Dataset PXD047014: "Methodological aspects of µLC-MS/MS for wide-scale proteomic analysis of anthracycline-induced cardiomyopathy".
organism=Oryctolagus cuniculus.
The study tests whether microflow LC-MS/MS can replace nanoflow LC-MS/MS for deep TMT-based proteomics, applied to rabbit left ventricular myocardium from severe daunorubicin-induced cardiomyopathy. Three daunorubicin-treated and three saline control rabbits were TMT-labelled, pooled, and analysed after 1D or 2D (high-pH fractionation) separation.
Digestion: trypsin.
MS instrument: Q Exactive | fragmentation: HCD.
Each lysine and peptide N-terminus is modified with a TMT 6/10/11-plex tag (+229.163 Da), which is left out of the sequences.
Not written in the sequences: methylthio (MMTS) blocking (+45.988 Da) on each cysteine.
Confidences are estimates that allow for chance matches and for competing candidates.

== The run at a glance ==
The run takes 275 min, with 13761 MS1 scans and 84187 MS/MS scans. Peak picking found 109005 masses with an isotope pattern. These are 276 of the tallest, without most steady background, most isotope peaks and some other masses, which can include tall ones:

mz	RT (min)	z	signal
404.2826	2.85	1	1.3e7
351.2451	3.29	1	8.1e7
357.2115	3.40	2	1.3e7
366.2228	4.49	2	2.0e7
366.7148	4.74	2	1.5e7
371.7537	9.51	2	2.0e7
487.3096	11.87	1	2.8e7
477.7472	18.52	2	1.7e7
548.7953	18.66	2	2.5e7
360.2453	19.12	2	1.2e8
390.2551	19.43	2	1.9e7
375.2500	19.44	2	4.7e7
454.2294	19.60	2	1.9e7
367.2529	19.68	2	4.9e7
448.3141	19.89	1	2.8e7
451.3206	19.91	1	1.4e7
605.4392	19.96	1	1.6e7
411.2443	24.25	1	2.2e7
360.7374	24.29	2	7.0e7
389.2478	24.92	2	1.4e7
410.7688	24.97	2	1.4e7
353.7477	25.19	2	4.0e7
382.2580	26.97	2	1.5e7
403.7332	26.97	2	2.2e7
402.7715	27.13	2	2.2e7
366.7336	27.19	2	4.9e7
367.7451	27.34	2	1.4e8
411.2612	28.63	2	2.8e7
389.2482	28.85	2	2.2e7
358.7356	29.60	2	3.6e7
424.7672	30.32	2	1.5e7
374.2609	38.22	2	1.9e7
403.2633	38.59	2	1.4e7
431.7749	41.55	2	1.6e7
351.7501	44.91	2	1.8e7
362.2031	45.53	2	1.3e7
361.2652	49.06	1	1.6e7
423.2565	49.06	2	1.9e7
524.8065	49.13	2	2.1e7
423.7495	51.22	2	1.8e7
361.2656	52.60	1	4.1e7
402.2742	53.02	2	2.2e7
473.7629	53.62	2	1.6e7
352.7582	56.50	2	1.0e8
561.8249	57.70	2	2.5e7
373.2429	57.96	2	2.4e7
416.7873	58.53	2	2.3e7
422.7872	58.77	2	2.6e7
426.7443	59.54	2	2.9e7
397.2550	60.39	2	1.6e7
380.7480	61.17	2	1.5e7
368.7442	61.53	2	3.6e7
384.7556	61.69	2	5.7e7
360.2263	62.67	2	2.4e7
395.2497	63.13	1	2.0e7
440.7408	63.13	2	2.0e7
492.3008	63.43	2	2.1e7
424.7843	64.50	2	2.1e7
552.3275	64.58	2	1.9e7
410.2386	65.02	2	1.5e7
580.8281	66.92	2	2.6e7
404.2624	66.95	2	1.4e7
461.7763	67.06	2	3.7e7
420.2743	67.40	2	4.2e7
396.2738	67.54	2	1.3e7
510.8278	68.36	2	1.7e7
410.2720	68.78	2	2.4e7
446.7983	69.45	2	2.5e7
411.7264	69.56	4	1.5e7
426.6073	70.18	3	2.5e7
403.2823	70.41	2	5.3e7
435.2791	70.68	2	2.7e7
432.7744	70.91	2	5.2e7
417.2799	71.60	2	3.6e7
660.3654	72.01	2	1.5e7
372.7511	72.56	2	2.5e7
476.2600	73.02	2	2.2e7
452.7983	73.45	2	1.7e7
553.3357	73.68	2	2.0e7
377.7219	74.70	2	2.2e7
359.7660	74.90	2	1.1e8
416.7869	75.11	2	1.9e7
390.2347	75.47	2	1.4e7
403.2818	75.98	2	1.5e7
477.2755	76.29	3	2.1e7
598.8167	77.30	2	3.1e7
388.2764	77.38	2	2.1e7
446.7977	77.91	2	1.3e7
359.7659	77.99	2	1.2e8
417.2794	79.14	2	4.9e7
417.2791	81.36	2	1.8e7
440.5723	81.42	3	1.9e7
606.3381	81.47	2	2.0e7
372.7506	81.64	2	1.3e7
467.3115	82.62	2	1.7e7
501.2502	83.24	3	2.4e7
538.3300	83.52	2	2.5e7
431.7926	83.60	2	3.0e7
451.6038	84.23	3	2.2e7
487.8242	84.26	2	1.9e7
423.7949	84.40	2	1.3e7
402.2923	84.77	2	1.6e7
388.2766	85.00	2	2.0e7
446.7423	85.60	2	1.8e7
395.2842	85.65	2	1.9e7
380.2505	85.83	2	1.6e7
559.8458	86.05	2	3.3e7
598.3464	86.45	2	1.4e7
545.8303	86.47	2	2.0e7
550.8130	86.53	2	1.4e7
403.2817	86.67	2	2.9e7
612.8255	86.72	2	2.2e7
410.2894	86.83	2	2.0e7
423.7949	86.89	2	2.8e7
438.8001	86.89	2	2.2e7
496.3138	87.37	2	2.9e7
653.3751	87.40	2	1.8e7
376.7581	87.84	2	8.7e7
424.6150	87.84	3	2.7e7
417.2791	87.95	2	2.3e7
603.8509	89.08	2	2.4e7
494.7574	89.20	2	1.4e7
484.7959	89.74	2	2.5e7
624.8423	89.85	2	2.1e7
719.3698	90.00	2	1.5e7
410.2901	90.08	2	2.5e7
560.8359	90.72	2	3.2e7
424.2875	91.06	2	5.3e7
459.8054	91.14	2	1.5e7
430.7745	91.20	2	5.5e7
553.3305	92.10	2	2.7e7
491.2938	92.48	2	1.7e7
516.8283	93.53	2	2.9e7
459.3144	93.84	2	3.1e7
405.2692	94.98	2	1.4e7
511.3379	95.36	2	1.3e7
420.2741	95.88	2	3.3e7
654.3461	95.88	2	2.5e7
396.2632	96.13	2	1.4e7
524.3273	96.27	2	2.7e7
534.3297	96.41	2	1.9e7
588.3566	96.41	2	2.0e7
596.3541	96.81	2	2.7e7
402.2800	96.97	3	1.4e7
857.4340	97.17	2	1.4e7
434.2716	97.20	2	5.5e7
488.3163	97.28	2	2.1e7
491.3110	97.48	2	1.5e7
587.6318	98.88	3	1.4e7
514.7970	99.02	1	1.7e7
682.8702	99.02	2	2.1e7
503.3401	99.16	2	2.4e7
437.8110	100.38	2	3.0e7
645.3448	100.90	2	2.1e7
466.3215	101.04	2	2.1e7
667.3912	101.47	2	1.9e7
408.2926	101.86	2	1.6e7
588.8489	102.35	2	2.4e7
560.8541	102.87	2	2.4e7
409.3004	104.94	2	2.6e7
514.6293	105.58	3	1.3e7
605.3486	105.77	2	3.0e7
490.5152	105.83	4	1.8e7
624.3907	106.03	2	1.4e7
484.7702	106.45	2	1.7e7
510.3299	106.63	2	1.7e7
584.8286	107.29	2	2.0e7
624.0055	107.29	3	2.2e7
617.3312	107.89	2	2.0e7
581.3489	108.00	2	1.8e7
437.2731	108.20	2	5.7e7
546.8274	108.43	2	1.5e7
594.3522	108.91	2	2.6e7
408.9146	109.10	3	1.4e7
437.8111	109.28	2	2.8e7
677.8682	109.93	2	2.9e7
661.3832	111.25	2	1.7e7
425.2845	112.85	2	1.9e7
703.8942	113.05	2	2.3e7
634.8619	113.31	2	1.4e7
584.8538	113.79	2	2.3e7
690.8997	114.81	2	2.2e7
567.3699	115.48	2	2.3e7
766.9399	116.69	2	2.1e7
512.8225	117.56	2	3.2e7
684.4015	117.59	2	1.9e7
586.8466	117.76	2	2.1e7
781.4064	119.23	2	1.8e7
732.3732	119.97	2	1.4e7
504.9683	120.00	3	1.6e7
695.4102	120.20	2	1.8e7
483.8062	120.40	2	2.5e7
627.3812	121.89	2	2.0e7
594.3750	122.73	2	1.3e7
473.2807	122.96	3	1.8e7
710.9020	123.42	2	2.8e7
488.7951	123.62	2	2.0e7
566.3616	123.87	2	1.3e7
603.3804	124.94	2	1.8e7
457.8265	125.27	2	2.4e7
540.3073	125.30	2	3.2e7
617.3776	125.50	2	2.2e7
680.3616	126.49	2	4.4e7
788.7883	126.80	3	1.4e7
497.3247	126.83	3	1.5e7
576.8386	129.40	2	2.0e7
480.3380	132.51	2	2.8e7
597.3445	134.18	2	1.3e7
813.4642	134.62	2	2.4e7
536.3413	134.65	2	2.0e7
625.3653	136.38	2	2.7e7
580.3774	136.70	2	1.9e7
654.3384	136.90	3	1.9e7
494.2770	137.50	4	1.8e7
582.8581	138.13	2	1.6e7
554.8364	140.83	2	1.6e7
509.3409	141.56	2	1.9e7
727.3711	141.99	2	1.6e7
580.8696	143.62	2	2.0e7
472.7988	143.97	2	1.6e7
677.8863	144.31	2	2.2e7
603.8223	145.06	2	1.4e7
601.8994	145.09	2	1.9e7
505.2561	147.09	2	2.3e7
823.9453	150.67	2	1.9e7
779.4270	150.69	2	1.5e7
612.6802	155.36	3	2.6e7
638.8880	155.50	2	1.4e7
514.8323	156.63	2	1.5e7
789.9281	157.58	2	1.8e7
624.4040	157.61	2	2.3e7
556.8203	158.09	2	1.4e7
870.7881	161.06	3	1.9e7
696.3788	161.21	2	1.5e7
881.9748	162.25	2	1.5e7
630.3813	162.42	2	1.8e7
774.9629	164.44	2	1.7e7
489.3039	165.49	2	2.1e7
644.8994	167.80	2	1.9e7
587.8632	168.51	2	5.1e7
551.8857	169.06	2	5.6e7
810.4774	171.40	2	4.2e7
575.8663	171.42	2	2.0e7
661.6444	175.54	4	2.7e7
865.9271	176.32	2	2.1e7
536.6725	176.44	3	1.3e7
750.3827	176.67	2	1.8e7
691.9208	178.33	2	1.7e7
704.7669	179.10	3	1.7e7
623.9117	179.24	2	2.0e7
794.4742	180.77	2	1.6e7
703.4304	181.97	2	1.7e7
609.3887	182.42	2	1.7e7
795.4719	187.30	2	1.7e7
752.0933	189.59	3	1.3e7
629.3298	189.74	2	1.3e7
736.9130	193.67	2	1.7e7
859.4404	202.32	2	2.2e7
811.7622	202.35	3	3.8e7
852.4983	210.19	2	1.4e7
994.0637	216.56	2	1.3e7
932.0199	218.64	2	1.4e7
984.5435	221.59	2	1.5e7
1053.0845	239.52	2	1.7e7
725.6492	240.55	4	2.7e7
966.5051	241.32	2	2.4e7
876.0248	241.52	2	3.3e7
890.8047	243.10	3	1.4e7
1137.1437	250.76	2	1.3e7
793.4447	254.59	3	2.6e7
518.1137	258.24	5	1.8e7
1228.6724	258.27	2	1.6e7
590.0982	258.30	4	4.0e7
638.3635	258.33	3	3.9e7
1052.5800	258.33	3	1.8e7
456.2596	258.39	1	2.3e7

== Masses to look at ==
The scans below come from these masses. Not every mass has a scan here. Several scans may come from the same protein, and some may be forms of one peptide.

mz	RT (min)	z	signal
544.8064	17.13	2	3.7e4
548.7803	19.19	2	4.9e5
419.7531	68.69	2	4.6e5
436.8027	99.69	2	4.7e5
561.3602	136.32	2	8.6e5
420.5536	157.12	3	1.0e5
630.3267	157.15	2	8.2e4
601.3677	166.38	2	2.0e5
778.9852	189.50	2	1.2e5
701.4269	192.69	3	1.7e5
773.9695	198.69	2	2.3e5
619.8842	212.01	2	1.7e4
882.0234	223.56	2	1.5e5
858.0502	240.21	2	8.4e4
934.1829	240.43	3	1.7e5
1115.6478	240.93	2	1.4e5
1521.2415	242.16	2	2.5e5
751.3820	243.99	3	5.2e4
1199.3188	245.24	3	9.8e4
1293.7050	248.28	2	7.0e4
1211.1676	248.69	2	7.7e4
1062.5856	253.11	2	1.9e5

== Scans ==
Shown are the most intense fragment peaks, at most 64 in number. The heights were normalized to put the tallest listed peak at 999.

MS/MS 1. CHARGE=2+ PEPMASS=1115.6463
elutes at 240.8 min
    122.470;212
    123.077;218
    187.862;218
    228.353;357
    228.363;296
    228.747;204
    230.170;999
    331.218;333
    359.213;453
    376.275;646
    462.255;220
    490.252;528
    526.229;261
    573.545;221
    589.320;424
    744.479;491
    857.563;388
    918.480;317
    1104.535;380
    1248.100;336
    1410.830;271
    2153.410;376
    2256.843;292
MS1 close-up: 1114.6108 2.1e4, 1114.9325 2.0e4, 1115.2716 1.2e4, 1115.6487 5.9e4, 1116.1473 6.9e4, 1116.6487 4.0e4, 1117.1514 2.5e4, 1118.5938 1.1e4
Assignment: EMVSELGELGVLGPTIK - confident
Protein: Glutaryl-CoA dehydrogenase, mitochondrial (GCDH, G1T2E6)
Peak assignments: 230.170 = whole tag | 331.218 = a1 | 359.213 = b1 | 376.275 = y1 | 462.255 = a2 | 490.252 = b2 | 589.320 = b3 | 744.479 = y5 | 857.563 = y6 | 918.480 = b6 | 1104.535 = b8

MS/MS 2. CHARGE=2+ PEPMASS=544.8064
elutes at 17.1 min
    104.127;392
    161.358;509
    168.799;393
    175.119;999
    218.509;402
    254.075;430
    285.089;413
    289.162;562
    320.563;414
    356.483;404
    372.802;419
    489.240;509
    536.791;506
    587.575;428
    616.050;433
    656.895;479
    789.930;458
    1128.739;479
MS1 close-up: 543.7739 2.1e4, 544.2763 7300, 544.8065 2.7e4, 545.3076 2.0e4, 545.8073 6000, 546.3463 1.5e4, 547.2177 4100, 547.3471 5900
Assignment: no confident match

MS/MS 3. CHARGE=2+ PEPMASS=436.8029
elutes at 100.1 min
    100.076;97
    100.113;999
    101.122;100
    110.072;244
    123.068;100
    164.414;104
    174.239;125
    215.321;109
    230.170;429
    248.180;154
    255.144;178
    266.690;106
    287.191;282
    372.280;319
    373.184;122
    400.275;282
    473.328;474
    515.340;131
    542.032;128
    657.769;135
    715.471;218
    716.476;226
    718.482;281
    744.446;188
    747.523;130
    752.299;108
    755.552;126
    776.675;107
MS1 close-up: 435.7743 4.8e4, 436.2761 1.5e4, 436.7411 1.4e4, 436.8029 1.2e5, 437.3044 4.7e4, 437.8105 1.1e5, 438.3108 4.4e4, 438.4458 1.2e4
Assignment: unidentified

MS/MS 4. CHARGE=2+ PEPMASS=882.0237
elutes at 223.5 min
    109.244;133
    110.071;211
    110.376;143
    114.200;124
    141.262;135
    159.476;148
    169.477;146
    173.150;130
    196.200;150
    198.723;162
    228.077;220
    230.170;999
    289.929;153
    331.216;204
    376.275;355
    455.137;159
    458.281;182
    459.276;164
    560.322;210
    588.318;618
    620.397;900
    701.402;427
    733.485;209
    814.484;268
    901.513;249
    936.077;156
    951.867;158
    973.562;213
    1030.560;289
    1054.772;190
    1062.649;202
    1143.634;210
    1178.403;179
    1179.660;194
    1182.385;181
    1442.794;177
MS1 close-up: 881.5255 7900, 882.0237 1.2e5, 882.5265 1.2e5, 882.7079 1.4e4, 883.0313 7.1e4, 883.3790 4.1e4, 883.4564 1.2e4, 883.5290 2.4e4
Assignment: TQEILSELPFK - confident
Protein: Glutaredoxin-1 (GLRX, G1TAC4)
Peak assignments: 230.170 = whole tag | 331.216 = b1 | 376.275 = y1 | 459.276 = b2 | 560.322 = a3 | 588.318 = b3 | 620.397 = y3 | 701.402 = b4 | 733.485 = y4 | 814.484 = b5 | 901.513 = b6 | 1030.560 = b7 | 1062.649 = y7 | 1143.634 = b8

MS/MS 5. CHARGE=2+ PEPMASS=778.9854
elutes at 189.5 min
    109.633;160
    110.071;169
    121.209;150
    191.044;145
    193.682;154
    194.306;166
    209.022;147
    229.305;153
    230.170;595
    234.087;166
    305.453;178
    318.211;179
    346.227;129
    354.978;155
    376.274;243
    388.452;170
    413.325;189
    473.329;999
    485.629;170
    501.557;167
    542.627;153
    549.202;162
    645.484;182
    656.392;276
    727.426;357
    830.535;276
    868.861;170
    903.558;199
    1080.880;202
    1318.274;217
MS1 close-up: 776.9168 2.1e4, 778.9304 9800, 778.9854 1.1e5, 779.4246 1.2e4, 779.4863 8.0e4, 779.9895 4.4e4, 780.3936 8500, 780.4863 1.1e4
Assignment: LNAQAPFLPK - probable
Protein: Inter-alpha-trypsin inhibitor heavy chain H1 (ITIH1, G1T0J6)
Peak assignments: 230.170 = whole tag | 376.274 = y1 | 473.329 = y2 | 656.392 = b4 | 727.426 = b5 | 830.535 = y5

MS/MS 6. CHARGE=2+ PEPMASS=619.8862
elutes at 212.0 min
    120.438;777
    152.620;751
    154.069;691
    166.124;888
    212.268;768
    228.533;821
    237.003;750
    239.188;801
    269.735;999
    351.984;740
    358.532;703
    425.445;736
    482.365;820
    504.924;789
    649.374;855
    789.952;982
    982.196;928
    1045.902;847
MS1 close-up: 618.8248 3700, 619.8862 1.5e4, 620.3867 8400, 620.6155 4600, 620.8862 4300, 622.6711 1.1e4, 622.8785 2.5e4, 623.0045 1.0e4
Assignment: no confident match

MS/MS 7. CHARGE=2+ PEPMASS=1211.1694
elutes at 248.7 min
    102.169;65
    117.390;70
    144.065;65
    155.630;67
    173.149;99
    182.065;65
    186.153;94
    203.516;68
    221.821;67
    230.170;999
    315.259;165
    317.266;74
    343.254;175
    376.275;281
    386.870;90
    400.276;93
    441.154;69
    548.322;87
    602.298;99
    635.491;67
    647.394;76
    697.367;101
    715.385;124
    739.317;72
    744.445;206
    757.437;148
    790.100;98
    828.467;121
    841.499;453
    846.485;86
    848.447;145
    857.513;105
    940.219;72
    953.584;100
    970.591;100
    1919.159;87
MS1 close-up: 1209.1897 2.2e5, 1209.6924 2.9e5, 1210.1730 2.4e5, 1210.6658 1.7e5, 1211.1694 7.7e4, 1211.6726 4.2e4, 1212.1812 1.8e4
Assignment: EENIIYSFLGLAPPPSSK picked at isotope +1 - probable
Protein: SH3 domain-binding glutamic acid-rich-like protein (SH3BGR, G1SFL0)
Peak assignments: 230.170 = whole tag | 376.275 = y1 | 602.298 = b3 | 647.394 = y4 | 697.367 = b4-18 | 715.385 = b4 | 744.445 = y5 | 828.467 = b5 | 841.499 = y6

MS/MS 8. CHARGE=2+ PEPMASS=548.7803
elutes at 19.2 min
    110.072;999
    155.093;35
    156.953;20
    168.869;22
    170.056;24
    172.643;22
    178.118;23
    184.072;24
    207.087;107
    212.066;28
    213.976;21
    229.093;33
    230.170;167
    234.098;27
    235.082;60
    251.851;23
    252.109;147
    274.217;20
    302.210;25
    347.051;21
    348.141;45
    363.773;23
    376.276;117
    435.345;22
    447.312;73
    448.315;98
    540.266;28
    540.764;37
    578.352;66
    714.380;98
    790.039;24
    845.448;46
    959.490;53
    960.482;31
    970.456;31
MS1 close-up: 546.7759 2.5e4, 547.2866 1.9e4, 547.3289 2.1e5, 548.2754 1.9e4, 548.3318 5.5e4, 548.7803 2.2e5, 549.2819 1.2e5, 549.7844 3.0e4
Assignment: no confident match

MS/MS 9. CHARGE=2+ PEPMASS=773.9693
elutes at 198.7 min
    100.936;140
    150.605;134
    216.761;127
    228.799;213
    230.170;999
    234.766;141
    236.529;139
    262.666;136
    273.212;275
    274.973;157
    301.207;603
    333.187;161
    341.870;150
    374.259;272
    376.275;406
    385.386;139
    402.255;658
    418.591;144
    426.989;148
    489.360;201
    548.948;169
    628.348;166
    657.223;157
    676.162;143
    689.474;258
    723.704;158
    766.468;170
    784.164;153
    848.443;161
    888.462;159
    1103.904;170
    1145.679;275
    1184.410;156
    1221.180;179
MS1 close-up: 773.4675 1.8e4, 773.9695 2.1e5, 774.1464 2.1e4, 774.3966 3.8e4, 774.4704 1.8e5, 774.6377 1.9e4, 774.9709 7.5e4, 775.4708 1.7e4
Assignment: ATPEMVSLLK - confident
Protein: Glutaryl-CoA dehydrogenase, mitochondrial (GCDH, G1T2E6)
Peak assignments: 230.170 = whole tag | 273.212 = a1 | 301.207 = b1 | 374.259 = a2 | 376.275 = y1 | 402.255 = b2 | 489.360 = y2 | 628.348 = b4 | 689.474 = y4 | 1145.679 = y8

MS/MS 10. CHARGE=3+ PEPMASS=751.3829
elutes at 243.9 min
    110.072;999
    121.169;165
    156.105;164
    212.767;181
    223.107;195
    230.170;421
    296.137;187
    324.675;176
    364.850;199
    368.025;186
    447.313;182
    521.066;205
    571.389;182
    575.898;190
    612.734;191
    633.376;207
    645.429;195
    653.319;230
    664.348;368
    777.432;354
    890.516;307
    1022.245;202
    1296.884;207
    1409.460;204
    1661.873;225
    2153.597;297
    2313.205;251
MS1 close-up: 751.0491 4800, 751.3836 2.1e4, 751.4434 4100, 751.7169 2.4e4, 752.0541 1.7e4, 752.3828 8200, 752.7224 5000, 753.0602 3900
Assignment: SFAELLHQCWEADAK - probable
Protein: Mitogen-activated protein kinase kinase kinase 20 (MAP3K20, A0A5F9DM65)
Peak assignments: 110.072 = H immonium | 230.170 = whole tag | 447.313 = y2 | 633.376 = y4 | 664.348 = b4 | 777.432 = b5 | 890.516 = b6

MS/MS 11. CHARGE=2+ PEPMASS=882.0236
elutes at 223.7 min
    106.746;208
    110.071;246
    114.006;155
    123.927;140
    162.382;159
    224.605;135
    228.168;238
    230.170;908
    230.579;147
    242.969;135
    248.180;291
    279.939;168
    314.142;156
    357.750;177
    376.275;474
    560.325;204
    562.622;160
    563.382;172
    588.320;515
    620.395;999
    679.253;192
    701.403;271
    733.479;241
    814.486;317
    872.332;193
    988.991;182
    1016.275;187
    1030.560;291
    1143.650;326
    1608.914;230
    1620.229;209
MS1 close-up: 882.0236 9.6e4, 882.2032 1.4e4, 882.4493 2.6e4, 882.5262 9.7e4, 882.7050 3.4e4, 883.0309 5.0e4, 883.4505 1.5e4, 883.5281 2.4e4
Same precursor as scan 4 and at about the same time. The peaks in common include scan 4's b3, b4, b5, b7, b8, y1, y3 and y4.
Assignment: TQEILSELPFK - confident
Protein: Glutaredoxin-1 (GLRX, G1TAC4)
Peak assignments: 230.170 = whole tag | 376.275 = y1 | 560.325 = a3 | 588.320 = b3 | 620.395 = y3 | 701.403 = b4 | 733.479 = y4 | 814.486 = b5 | 1030.560 = b7 | 1143.650 = b8

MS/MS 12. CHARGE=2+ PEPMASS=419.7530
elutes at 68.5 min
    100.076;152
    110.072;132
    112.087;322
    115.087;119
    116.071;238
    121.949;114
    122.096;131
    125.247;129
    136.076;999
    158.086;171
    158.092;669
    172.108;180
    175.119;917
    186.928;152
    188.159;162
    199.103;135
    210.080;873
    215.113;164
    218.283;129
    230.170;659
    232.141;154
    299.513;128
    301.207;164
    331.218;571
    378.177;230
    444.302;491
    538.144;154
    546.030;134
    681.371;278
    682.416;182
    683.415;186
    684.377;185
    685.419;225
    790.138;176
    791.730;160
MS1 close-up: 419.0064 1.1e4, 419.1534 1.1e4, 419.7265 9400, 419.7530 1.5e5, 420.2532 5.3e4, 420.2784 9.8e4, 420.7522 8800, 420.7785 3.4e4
Assignment: none found

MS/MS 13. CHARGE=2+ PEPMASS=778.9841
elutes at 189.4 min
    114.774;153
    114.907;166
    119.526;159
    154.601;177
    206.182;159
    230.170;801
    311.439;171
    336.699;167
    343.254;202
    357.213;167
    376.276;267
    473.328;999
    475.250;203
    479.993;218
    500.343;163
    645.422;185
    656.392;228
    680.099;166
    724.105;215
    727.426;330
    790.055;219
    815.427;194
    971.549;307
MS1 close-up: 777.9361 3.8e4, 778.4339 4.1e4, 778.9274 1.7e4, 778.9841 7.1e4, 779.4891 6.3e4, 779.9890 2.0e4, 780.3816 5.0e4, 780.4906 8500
The same precursor as scan 5 and at about the same time. Shared peaks include scan 5's b4, b5, y1 and y2.
Assignment: LNAQAPFLPK - confident
Protein: Inter-alpha-trypsin inhibitor heavy chain H1 (ITIH1, G1T0J6)
Peak assignments: 230.170 = whole tag | 343.254 = b1 | 376.276 = y1 | 473.328 = y2 | 500.343 = a3 | 656.392 = b4 | 727.426 = b5 | 971.549 = b7

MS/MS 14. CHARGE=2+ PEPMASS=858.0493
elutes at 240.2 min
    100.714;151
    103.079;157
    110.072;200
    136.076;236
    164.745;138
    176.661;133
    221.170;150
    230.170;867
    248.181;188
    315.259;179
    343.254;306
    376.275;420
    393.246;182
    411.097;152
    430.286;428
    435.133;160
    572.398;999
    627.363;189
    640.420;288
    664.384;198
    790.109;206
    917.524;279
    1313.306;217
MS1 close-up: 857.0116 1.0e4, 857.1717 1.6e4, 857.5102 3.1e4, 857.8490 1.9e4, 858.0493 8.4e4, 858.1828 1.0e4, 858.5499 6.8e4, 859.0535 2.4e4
Assignment: LSPIYNLIPVK - confident
Protein: Complement component C9 (C9, P48747)
Peak assignments: 136.076 = Y immonium | 230.170 = whole tag | 315.259 = a1 | 343.254 = b1 | 376.275 = y1 | 430.286 = b2 | 572.398 = y3 | 640.420 = b4 | 917.524 = b6

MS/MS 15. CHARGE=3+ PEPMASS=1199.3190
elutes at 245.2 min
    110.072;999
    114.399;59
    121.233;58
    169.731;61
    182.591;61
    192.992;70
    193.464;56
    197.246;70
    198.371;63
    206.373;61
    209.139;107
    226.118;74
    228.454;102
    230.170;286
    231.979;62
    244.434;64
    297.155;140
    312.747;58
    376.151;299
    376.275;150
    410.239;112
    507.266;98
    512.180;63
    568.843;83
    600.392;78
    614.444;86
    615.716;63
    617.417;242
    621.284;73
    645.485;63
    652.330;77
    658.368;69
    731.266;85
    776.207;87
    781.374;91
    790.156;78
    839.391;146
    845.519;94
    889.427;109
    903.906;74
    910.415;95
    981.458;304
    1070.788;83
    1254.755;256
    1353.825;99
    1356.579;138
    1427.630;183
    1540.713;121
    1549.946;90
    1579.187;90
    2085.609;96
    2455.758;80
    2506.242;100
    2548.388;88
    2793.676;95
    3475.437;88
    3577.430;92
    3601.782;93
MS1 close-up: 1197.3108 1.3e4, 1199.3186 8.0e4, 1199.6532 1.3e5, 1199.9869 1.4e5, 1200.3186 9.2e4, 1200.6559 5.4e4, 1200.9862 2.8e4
Assignment: MGYAEEAPYDAIHVGAAAPVVPQALIDQLK - probable
Protein: Protein-L-isoaspartate O-methyltransferase (PCMT1, G1SDF2)
Peak assignments: 110.072 = H immonium | 226.118 = internal PQ | 230.170 = whole tag | 297.155 = internal PQA | 376.151 = internal PYD | 376.275 = y1 | 410.239 = internal PQAL | 600.392 = y3-17 | 617.417 = y3 | 652.330 = b4 | 781.374 = b5 | 839.391 = b13(2+) | 845.519 = y5 | 910.415 = b6 | 981.458 = b7 | 1254.755 = y9 | 1353.825 = y10 | 1427.630 = b11 | 1540.713 = b12 | 1549.946 = y12

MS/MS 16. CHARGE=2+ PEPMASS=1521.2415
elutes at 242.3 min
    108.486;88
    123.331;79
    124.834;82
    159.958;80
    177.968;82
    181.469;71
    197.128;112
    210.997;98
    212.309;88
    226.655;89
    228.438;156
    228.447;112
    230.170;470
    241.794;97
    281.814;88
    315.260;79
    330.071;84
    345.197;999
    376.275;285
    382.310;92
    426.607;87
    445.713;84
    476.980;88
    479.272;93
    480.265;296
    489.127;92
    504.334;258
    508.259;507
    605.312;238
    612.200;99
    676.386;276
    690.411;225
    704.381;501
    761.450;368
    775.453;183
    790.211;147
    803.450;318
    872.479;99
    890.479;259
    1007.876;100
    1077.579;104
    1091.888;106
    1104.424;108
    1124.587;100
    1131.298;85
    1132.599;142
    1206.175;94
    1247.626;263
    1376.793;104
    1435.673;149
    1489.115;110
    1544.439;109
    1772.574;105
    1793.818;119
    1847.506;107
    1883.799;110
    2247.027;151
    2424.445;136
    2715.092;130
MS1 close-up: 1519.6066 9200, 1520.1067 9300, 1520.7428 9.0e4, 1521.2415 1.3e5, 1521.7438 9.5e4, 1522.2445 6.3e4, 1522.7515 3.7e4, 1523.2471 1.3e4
Assignment: DYPVVSIEDPFDQDDWEAWQK picked at isotope +1 - confident
Protein: phosphopyruvate hydratase (ENO1, A0A5F9D471)
Peak assignments: 197.128 = internal PV | 230.170 = whole tag | 345.197 = b1 | 376.275 = y1 | 480.265 = a2 | 504.334 = y2 | 508.259 = b2 | 605.312 = b3 | 676.386 = a4 | 690.411 = y3 | 704.381 = b4 | 761.450 = y4 | 775.453 = a5 | 803.450 = b5 | 890.479 = b6 | 1132.599 = b8 | 1247.626 = b9 | 1793.818 = y12

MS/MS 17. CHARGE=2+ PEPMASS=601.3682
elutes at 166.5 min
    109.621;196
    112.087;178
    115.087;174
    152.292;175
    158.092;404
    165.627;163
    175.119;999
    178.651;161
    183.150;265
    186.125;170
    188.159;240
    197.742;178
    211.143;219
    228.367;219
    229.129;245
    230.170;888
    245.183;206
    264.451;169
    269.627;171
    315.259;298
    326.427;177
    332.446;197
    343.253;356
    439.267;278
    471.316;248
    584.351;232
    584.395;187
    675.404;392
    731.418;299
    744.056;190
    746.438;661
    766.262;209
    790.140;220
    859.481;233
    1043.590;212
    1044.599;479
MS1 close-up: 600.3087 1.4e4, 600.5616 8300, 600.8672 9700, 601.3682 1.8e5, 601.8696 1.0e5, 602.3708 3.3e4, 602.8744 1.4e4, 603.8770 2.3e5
Assignment: LQFGAPLAR - confident
Protein: Glutaryl-CoA dehydrogenase, mitochondrial (GCDH, G1T2E6)
Peak assignments: 112.087 = R-17 immonium | 158.092 = y1-17 | 175.119 = y1 | 183.150 = internal PL-28 | 211.143 = internal PL | 229.129 = y2-17 | 230.170 = whole tag | 315.259 = a1 | 343.253 = b1 | 439.267 = y4-17 | 471.316 = b2 | 584.351 = y6 | 675.404 = b4 | 731.418 = y7 | 746.438 = b5 | 859.481 = y8

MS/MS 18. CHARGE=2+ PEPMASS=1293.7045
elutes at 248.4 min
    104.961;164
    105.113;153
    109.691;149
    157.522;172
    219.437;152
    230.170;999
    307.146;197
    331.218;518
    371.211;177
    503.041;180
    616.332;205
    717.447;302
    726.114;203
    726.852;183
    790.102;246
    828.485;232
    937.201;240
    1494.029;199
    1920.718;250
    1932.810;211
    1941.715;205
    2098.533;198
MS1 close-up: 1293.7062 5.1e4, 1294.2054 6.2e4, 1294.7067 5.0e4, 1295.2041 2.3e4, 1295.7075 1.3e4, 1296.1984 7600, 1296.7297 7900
Assignment: TPMGIVLDALEQQEDNINK - possible
Protein: PRA1 family protein (ARL6IP5, G1SUN1), if the peptide is right
Peak assignments: 230.170 = whole tag | 331.218 = b1 | 616.332 = b4 | 717.447 = y4 | 828.485 = b6

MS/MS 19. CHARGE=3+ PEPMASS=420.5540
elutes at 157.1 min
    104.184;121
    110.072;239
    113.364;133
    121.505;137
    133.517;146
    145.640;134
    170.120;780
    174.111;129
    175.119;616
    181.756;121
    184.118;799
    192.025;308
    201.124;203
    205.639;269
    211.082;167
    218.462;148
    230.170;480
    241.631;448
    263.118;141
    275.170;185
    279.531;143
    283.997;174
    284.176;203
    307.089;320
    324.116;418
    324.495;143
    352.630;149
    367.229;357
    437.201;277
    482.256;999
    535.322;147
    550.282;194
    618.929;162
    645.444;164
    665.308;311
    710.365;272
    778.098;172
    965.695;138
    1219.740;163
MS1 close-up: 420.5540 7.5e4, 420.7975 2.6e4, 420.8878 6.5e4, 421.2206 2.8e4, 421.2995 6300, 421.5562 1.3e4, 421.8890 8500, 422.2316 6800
Assignment: HDLDLICR - confident
Protein: Serine/threonine-protein phosphatase PP1-alpha catalytic subunit (PPP1CA, P62139) (or a close relative)
Peak assignments: 110.072 = H immonium | 175.119 = y1 | 184.118 = b1(2+) | 230.170 = whole tag | 241.631 = b2(2+) | 307.089 = y2-17 | 324.116 = y2 | 367.229 = b1 | 437.201 = y3 | 482.256 = b2 | 550.282 = y4 | 665.308 = y5 | 710.365 = b4

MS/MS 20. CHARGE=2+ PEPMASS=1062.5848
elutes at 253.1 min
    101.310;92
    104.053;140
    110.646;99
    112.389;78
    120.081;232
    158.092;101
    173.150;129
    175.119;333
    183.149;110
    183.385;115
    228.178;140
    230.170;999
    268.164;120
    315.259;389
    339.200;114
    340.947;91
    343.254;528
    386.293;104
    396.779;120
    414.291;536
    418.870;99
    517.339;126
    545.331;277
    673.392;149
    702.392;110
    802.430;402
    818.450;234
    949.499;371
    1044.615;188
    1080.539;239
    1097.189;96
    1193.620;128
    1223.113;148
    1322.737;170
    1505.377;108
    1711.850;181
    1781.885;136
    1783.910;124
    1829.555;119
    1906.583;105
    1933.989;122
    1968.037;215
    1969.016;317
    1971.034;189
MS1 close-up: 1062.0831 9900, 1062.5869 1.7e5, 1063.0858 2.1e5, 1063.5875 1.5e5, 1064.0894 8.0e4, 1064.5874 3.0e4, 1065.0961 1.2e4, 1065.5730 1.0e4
Assignment: LAMQEFMILPIGAASFR - confident
Protein: phosphopyruvate hydratase (ENO1, A0A5F9D471)
Peak assignments: 104.053 = M immonium | 120.081 = F immonium | 158.092 = y1-17 | 175.119 = y1 | 230.170 = whole tag | 268.164 = internal PIG | 315.259 = a1 | 339.200 = internal PIGA | 343.254 = b1 | 386.293 = a2 | 414.291 = b2 | 517.339 = a3 | 545.331 = b3 | 673.392 = b4 | 802.430 = b5 | 818.450 = y8 | 949.499 = b6 | 1044.615 = y10 | 1080.539 = b7 | 1193.620 = b8 | 1322.737 = y12

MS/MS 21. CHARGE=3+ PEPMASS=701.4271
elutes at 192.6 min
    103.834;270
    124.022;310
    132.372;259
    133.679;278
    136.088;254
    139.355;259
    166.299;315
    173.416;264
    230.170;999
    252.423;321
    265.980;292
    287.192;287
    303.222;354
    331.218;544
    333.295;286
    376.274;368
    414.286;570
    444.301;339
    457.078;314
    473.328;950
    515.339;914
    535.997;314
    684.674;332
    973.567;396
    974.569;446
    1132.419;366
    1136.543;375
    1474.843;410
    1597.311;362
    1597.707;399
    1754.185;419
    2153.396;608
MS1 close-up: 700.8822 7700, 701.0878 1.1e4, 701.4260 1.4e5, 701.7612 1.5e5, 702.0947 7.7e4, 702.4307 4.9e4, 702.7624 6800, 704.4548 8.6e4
Assignment: TLAISSSLASDVVRPK - probable
Protein: Muscular LMNA interacting protein (MLIP, A0A5F9CLU7)
Peak assignments: 230.170 = whole tag | 303.222 = a1 | 331.218 = b1 | 376.274 = y1 | 414.286 = y5(2+) | 444.301 = b2 | 473.328 = y2 | 515.339 = b3 | 1474.843 = y12

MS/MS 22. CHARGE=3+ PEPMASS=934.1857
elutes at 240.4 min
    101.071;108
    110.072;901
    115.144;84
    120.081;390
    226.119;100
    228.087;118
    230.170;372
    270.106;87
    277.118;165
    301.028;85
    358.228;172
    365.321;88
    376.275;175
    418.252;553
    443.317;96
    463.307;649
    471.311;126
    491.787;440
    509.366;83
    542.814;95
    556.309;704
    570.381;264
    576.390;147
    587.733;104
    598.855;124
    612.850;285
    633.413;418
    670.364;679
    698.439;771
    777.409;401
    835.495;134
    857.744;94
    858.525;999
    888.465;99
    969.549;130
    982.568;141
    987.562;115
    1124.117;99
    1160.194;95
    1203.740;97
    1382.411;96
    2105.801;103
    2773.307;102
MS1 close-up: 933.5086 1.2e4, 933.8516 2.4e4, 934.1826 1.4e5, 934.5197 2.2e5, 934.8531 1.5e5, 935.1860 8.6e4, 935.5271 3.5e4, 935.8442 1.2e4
Assignment: QLVQHFEIDVDIFEPQGISK - confident
Protein: Inter-alpha-trypsin inhibitor heavy chain H1 (ITIH1, G1T0J6)
Peak assignments: 101.071 = Q immonium | 110.072 = H immonium | 120.081 = F immonium | 226.119 = internal PQ | 230.170 = whole tag | 277.118 = internal FE | 358.228 = b1 | 376.275 = y1 | 418.252 = b5(2+) | 443.317 = a2 | 463.307 = y2 | 471.311 = b2 | 491.787 = b6(2+) | 556.309 = b7(2+) | 570.381 = b3 | 576.390 = y3 | 612.850 = b8(2+) | 633.413 = y4 | 670.364 = b9(2+) | 698.439 = b4 | 777.409 = b11(2+) | 835.495 = b5 | 858.525 = y6 | 969.549 = y7-18 | 982.568 = b6 | 987.562 = y7

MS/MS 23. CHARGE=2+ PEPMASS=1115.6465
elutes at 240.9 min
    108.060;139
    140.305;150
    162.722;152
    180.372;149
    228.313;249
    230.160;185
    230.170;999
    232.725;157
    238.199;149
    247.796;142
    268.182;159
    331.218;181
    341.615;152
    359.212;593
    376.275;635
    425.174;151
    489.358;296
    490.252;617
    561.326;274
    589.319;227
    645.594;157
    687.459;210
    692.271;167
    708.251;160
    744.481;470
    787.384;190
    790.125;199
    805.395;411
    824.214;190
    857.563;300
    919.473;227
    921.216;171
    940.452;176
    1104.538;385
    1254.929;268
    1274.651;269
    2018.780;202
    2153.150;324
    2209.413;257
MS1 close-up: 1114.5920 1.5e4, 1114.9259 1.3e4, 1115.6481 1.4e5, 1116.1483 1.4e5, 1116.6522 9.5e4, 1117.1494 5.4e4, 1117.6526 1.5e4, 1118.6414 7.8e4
The same precursor as scan 1 and at about the same time. Recurring here: that scan's b1, b2, b3, b8, y1, y5 and y6.
Assignment: EMVSELGELGVLGPTIK - confident
Protein: Glutaryl-CoA dehydrogenase, mitochondrial (GCDH, G1T2E6)
Peak assignments: 230.170 = whole tag | 331.218 = a1 | 359.212 = b1 | 376.275 = y1 | 489.358 = y2 | 490.252 = b2 | 561.326 = a3 | 589.319 = b3 | 687.459 = y4 | 744.481 = y5 | 787.384 = b5-18 | 805.395 = b5 | 857.563 = y6 | 1104.538 = b8 | 1274.651 = b10

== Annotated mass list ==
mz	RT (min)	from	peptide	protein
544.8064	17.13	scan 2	no label	-
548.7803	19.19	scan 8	no label	-
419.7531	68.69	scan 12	no label	-
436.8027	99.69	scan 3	no label	-
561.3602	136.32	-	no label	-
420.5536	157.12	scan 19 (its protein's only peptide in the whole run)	HDLDLICR	PPP1CA (or a close relative) (rests on one peptide)
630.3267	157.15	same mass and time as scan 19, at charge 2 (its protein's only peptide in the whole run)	HDLDLICR	PPP1CA (or a close relative) (rests on one peptide)
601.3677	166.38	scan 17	LQFGAPLAR	GCDH
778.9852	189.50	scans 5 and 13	LNAQAPFLPK	ITIH1
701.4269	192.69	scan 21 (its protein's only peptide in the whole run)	TLAISSSLASDVVRPK	MLIP (rests on one peptide)
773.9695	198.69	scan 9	ATPEMVSLLK	GCDH
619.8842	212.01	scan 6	no label	-
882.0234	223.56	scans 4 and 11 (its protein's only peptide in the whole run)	TQEILSELPFK	GLRX (rests on one peptide)
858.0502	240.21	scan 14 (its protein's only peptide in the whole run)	LSPIYNLIPVK	C9 (rests on one peptide)
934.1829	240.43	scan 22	QLVQHFEIDVDIFEPQGISK	ITIH1
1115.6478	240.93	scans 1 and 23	EMVSELGELGVLGPTIK	GCDH
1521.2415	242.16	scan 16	DYPVVSIEDPFDQDDWEAWQK picked at isotope +1	ENO1
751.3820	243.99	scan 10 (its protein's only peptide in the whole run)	SFAELLHQCWEADAK	MAP3K20 (rests on one peptide)
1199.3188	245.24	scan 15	MGYAEEAPYDAIHVGAAAPVVPQALIDQLK	PCMT1
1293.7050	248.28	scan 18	TPMGIVLDALEQQEDNINK (uncertain)	ARL6IP5, if the peptide is right
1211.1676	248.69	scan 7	EENIIYSFLGLAPPPSSK picked at isotope +1	SH3BGR
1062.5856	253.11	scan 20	LAMQEFMILPIGAASFR	ENO1

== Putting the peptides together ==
- Scans 1, 9, 17 and 23: 3 peptides of Glutaryl-CoA dehydrogenase, mitochondrial (GCDH, G1T2E6). These scans cover residues 146-162, 371-379 and 413-422 of its 489 residues.
- Scans 5, 13 and 22: 2 peptides of Inter-alpha-trypsin inhibitor heavy chain H1 (ITIH1, G1T0J6). These scans cover residues 184-213 of its 910 residues.
- Scans 16 and 20: 2 peptides of phosphopyruvate hydratase (ENO1, A0A5F9D471). These scans cover residues 176-192 and 299-319 of its 503 residues.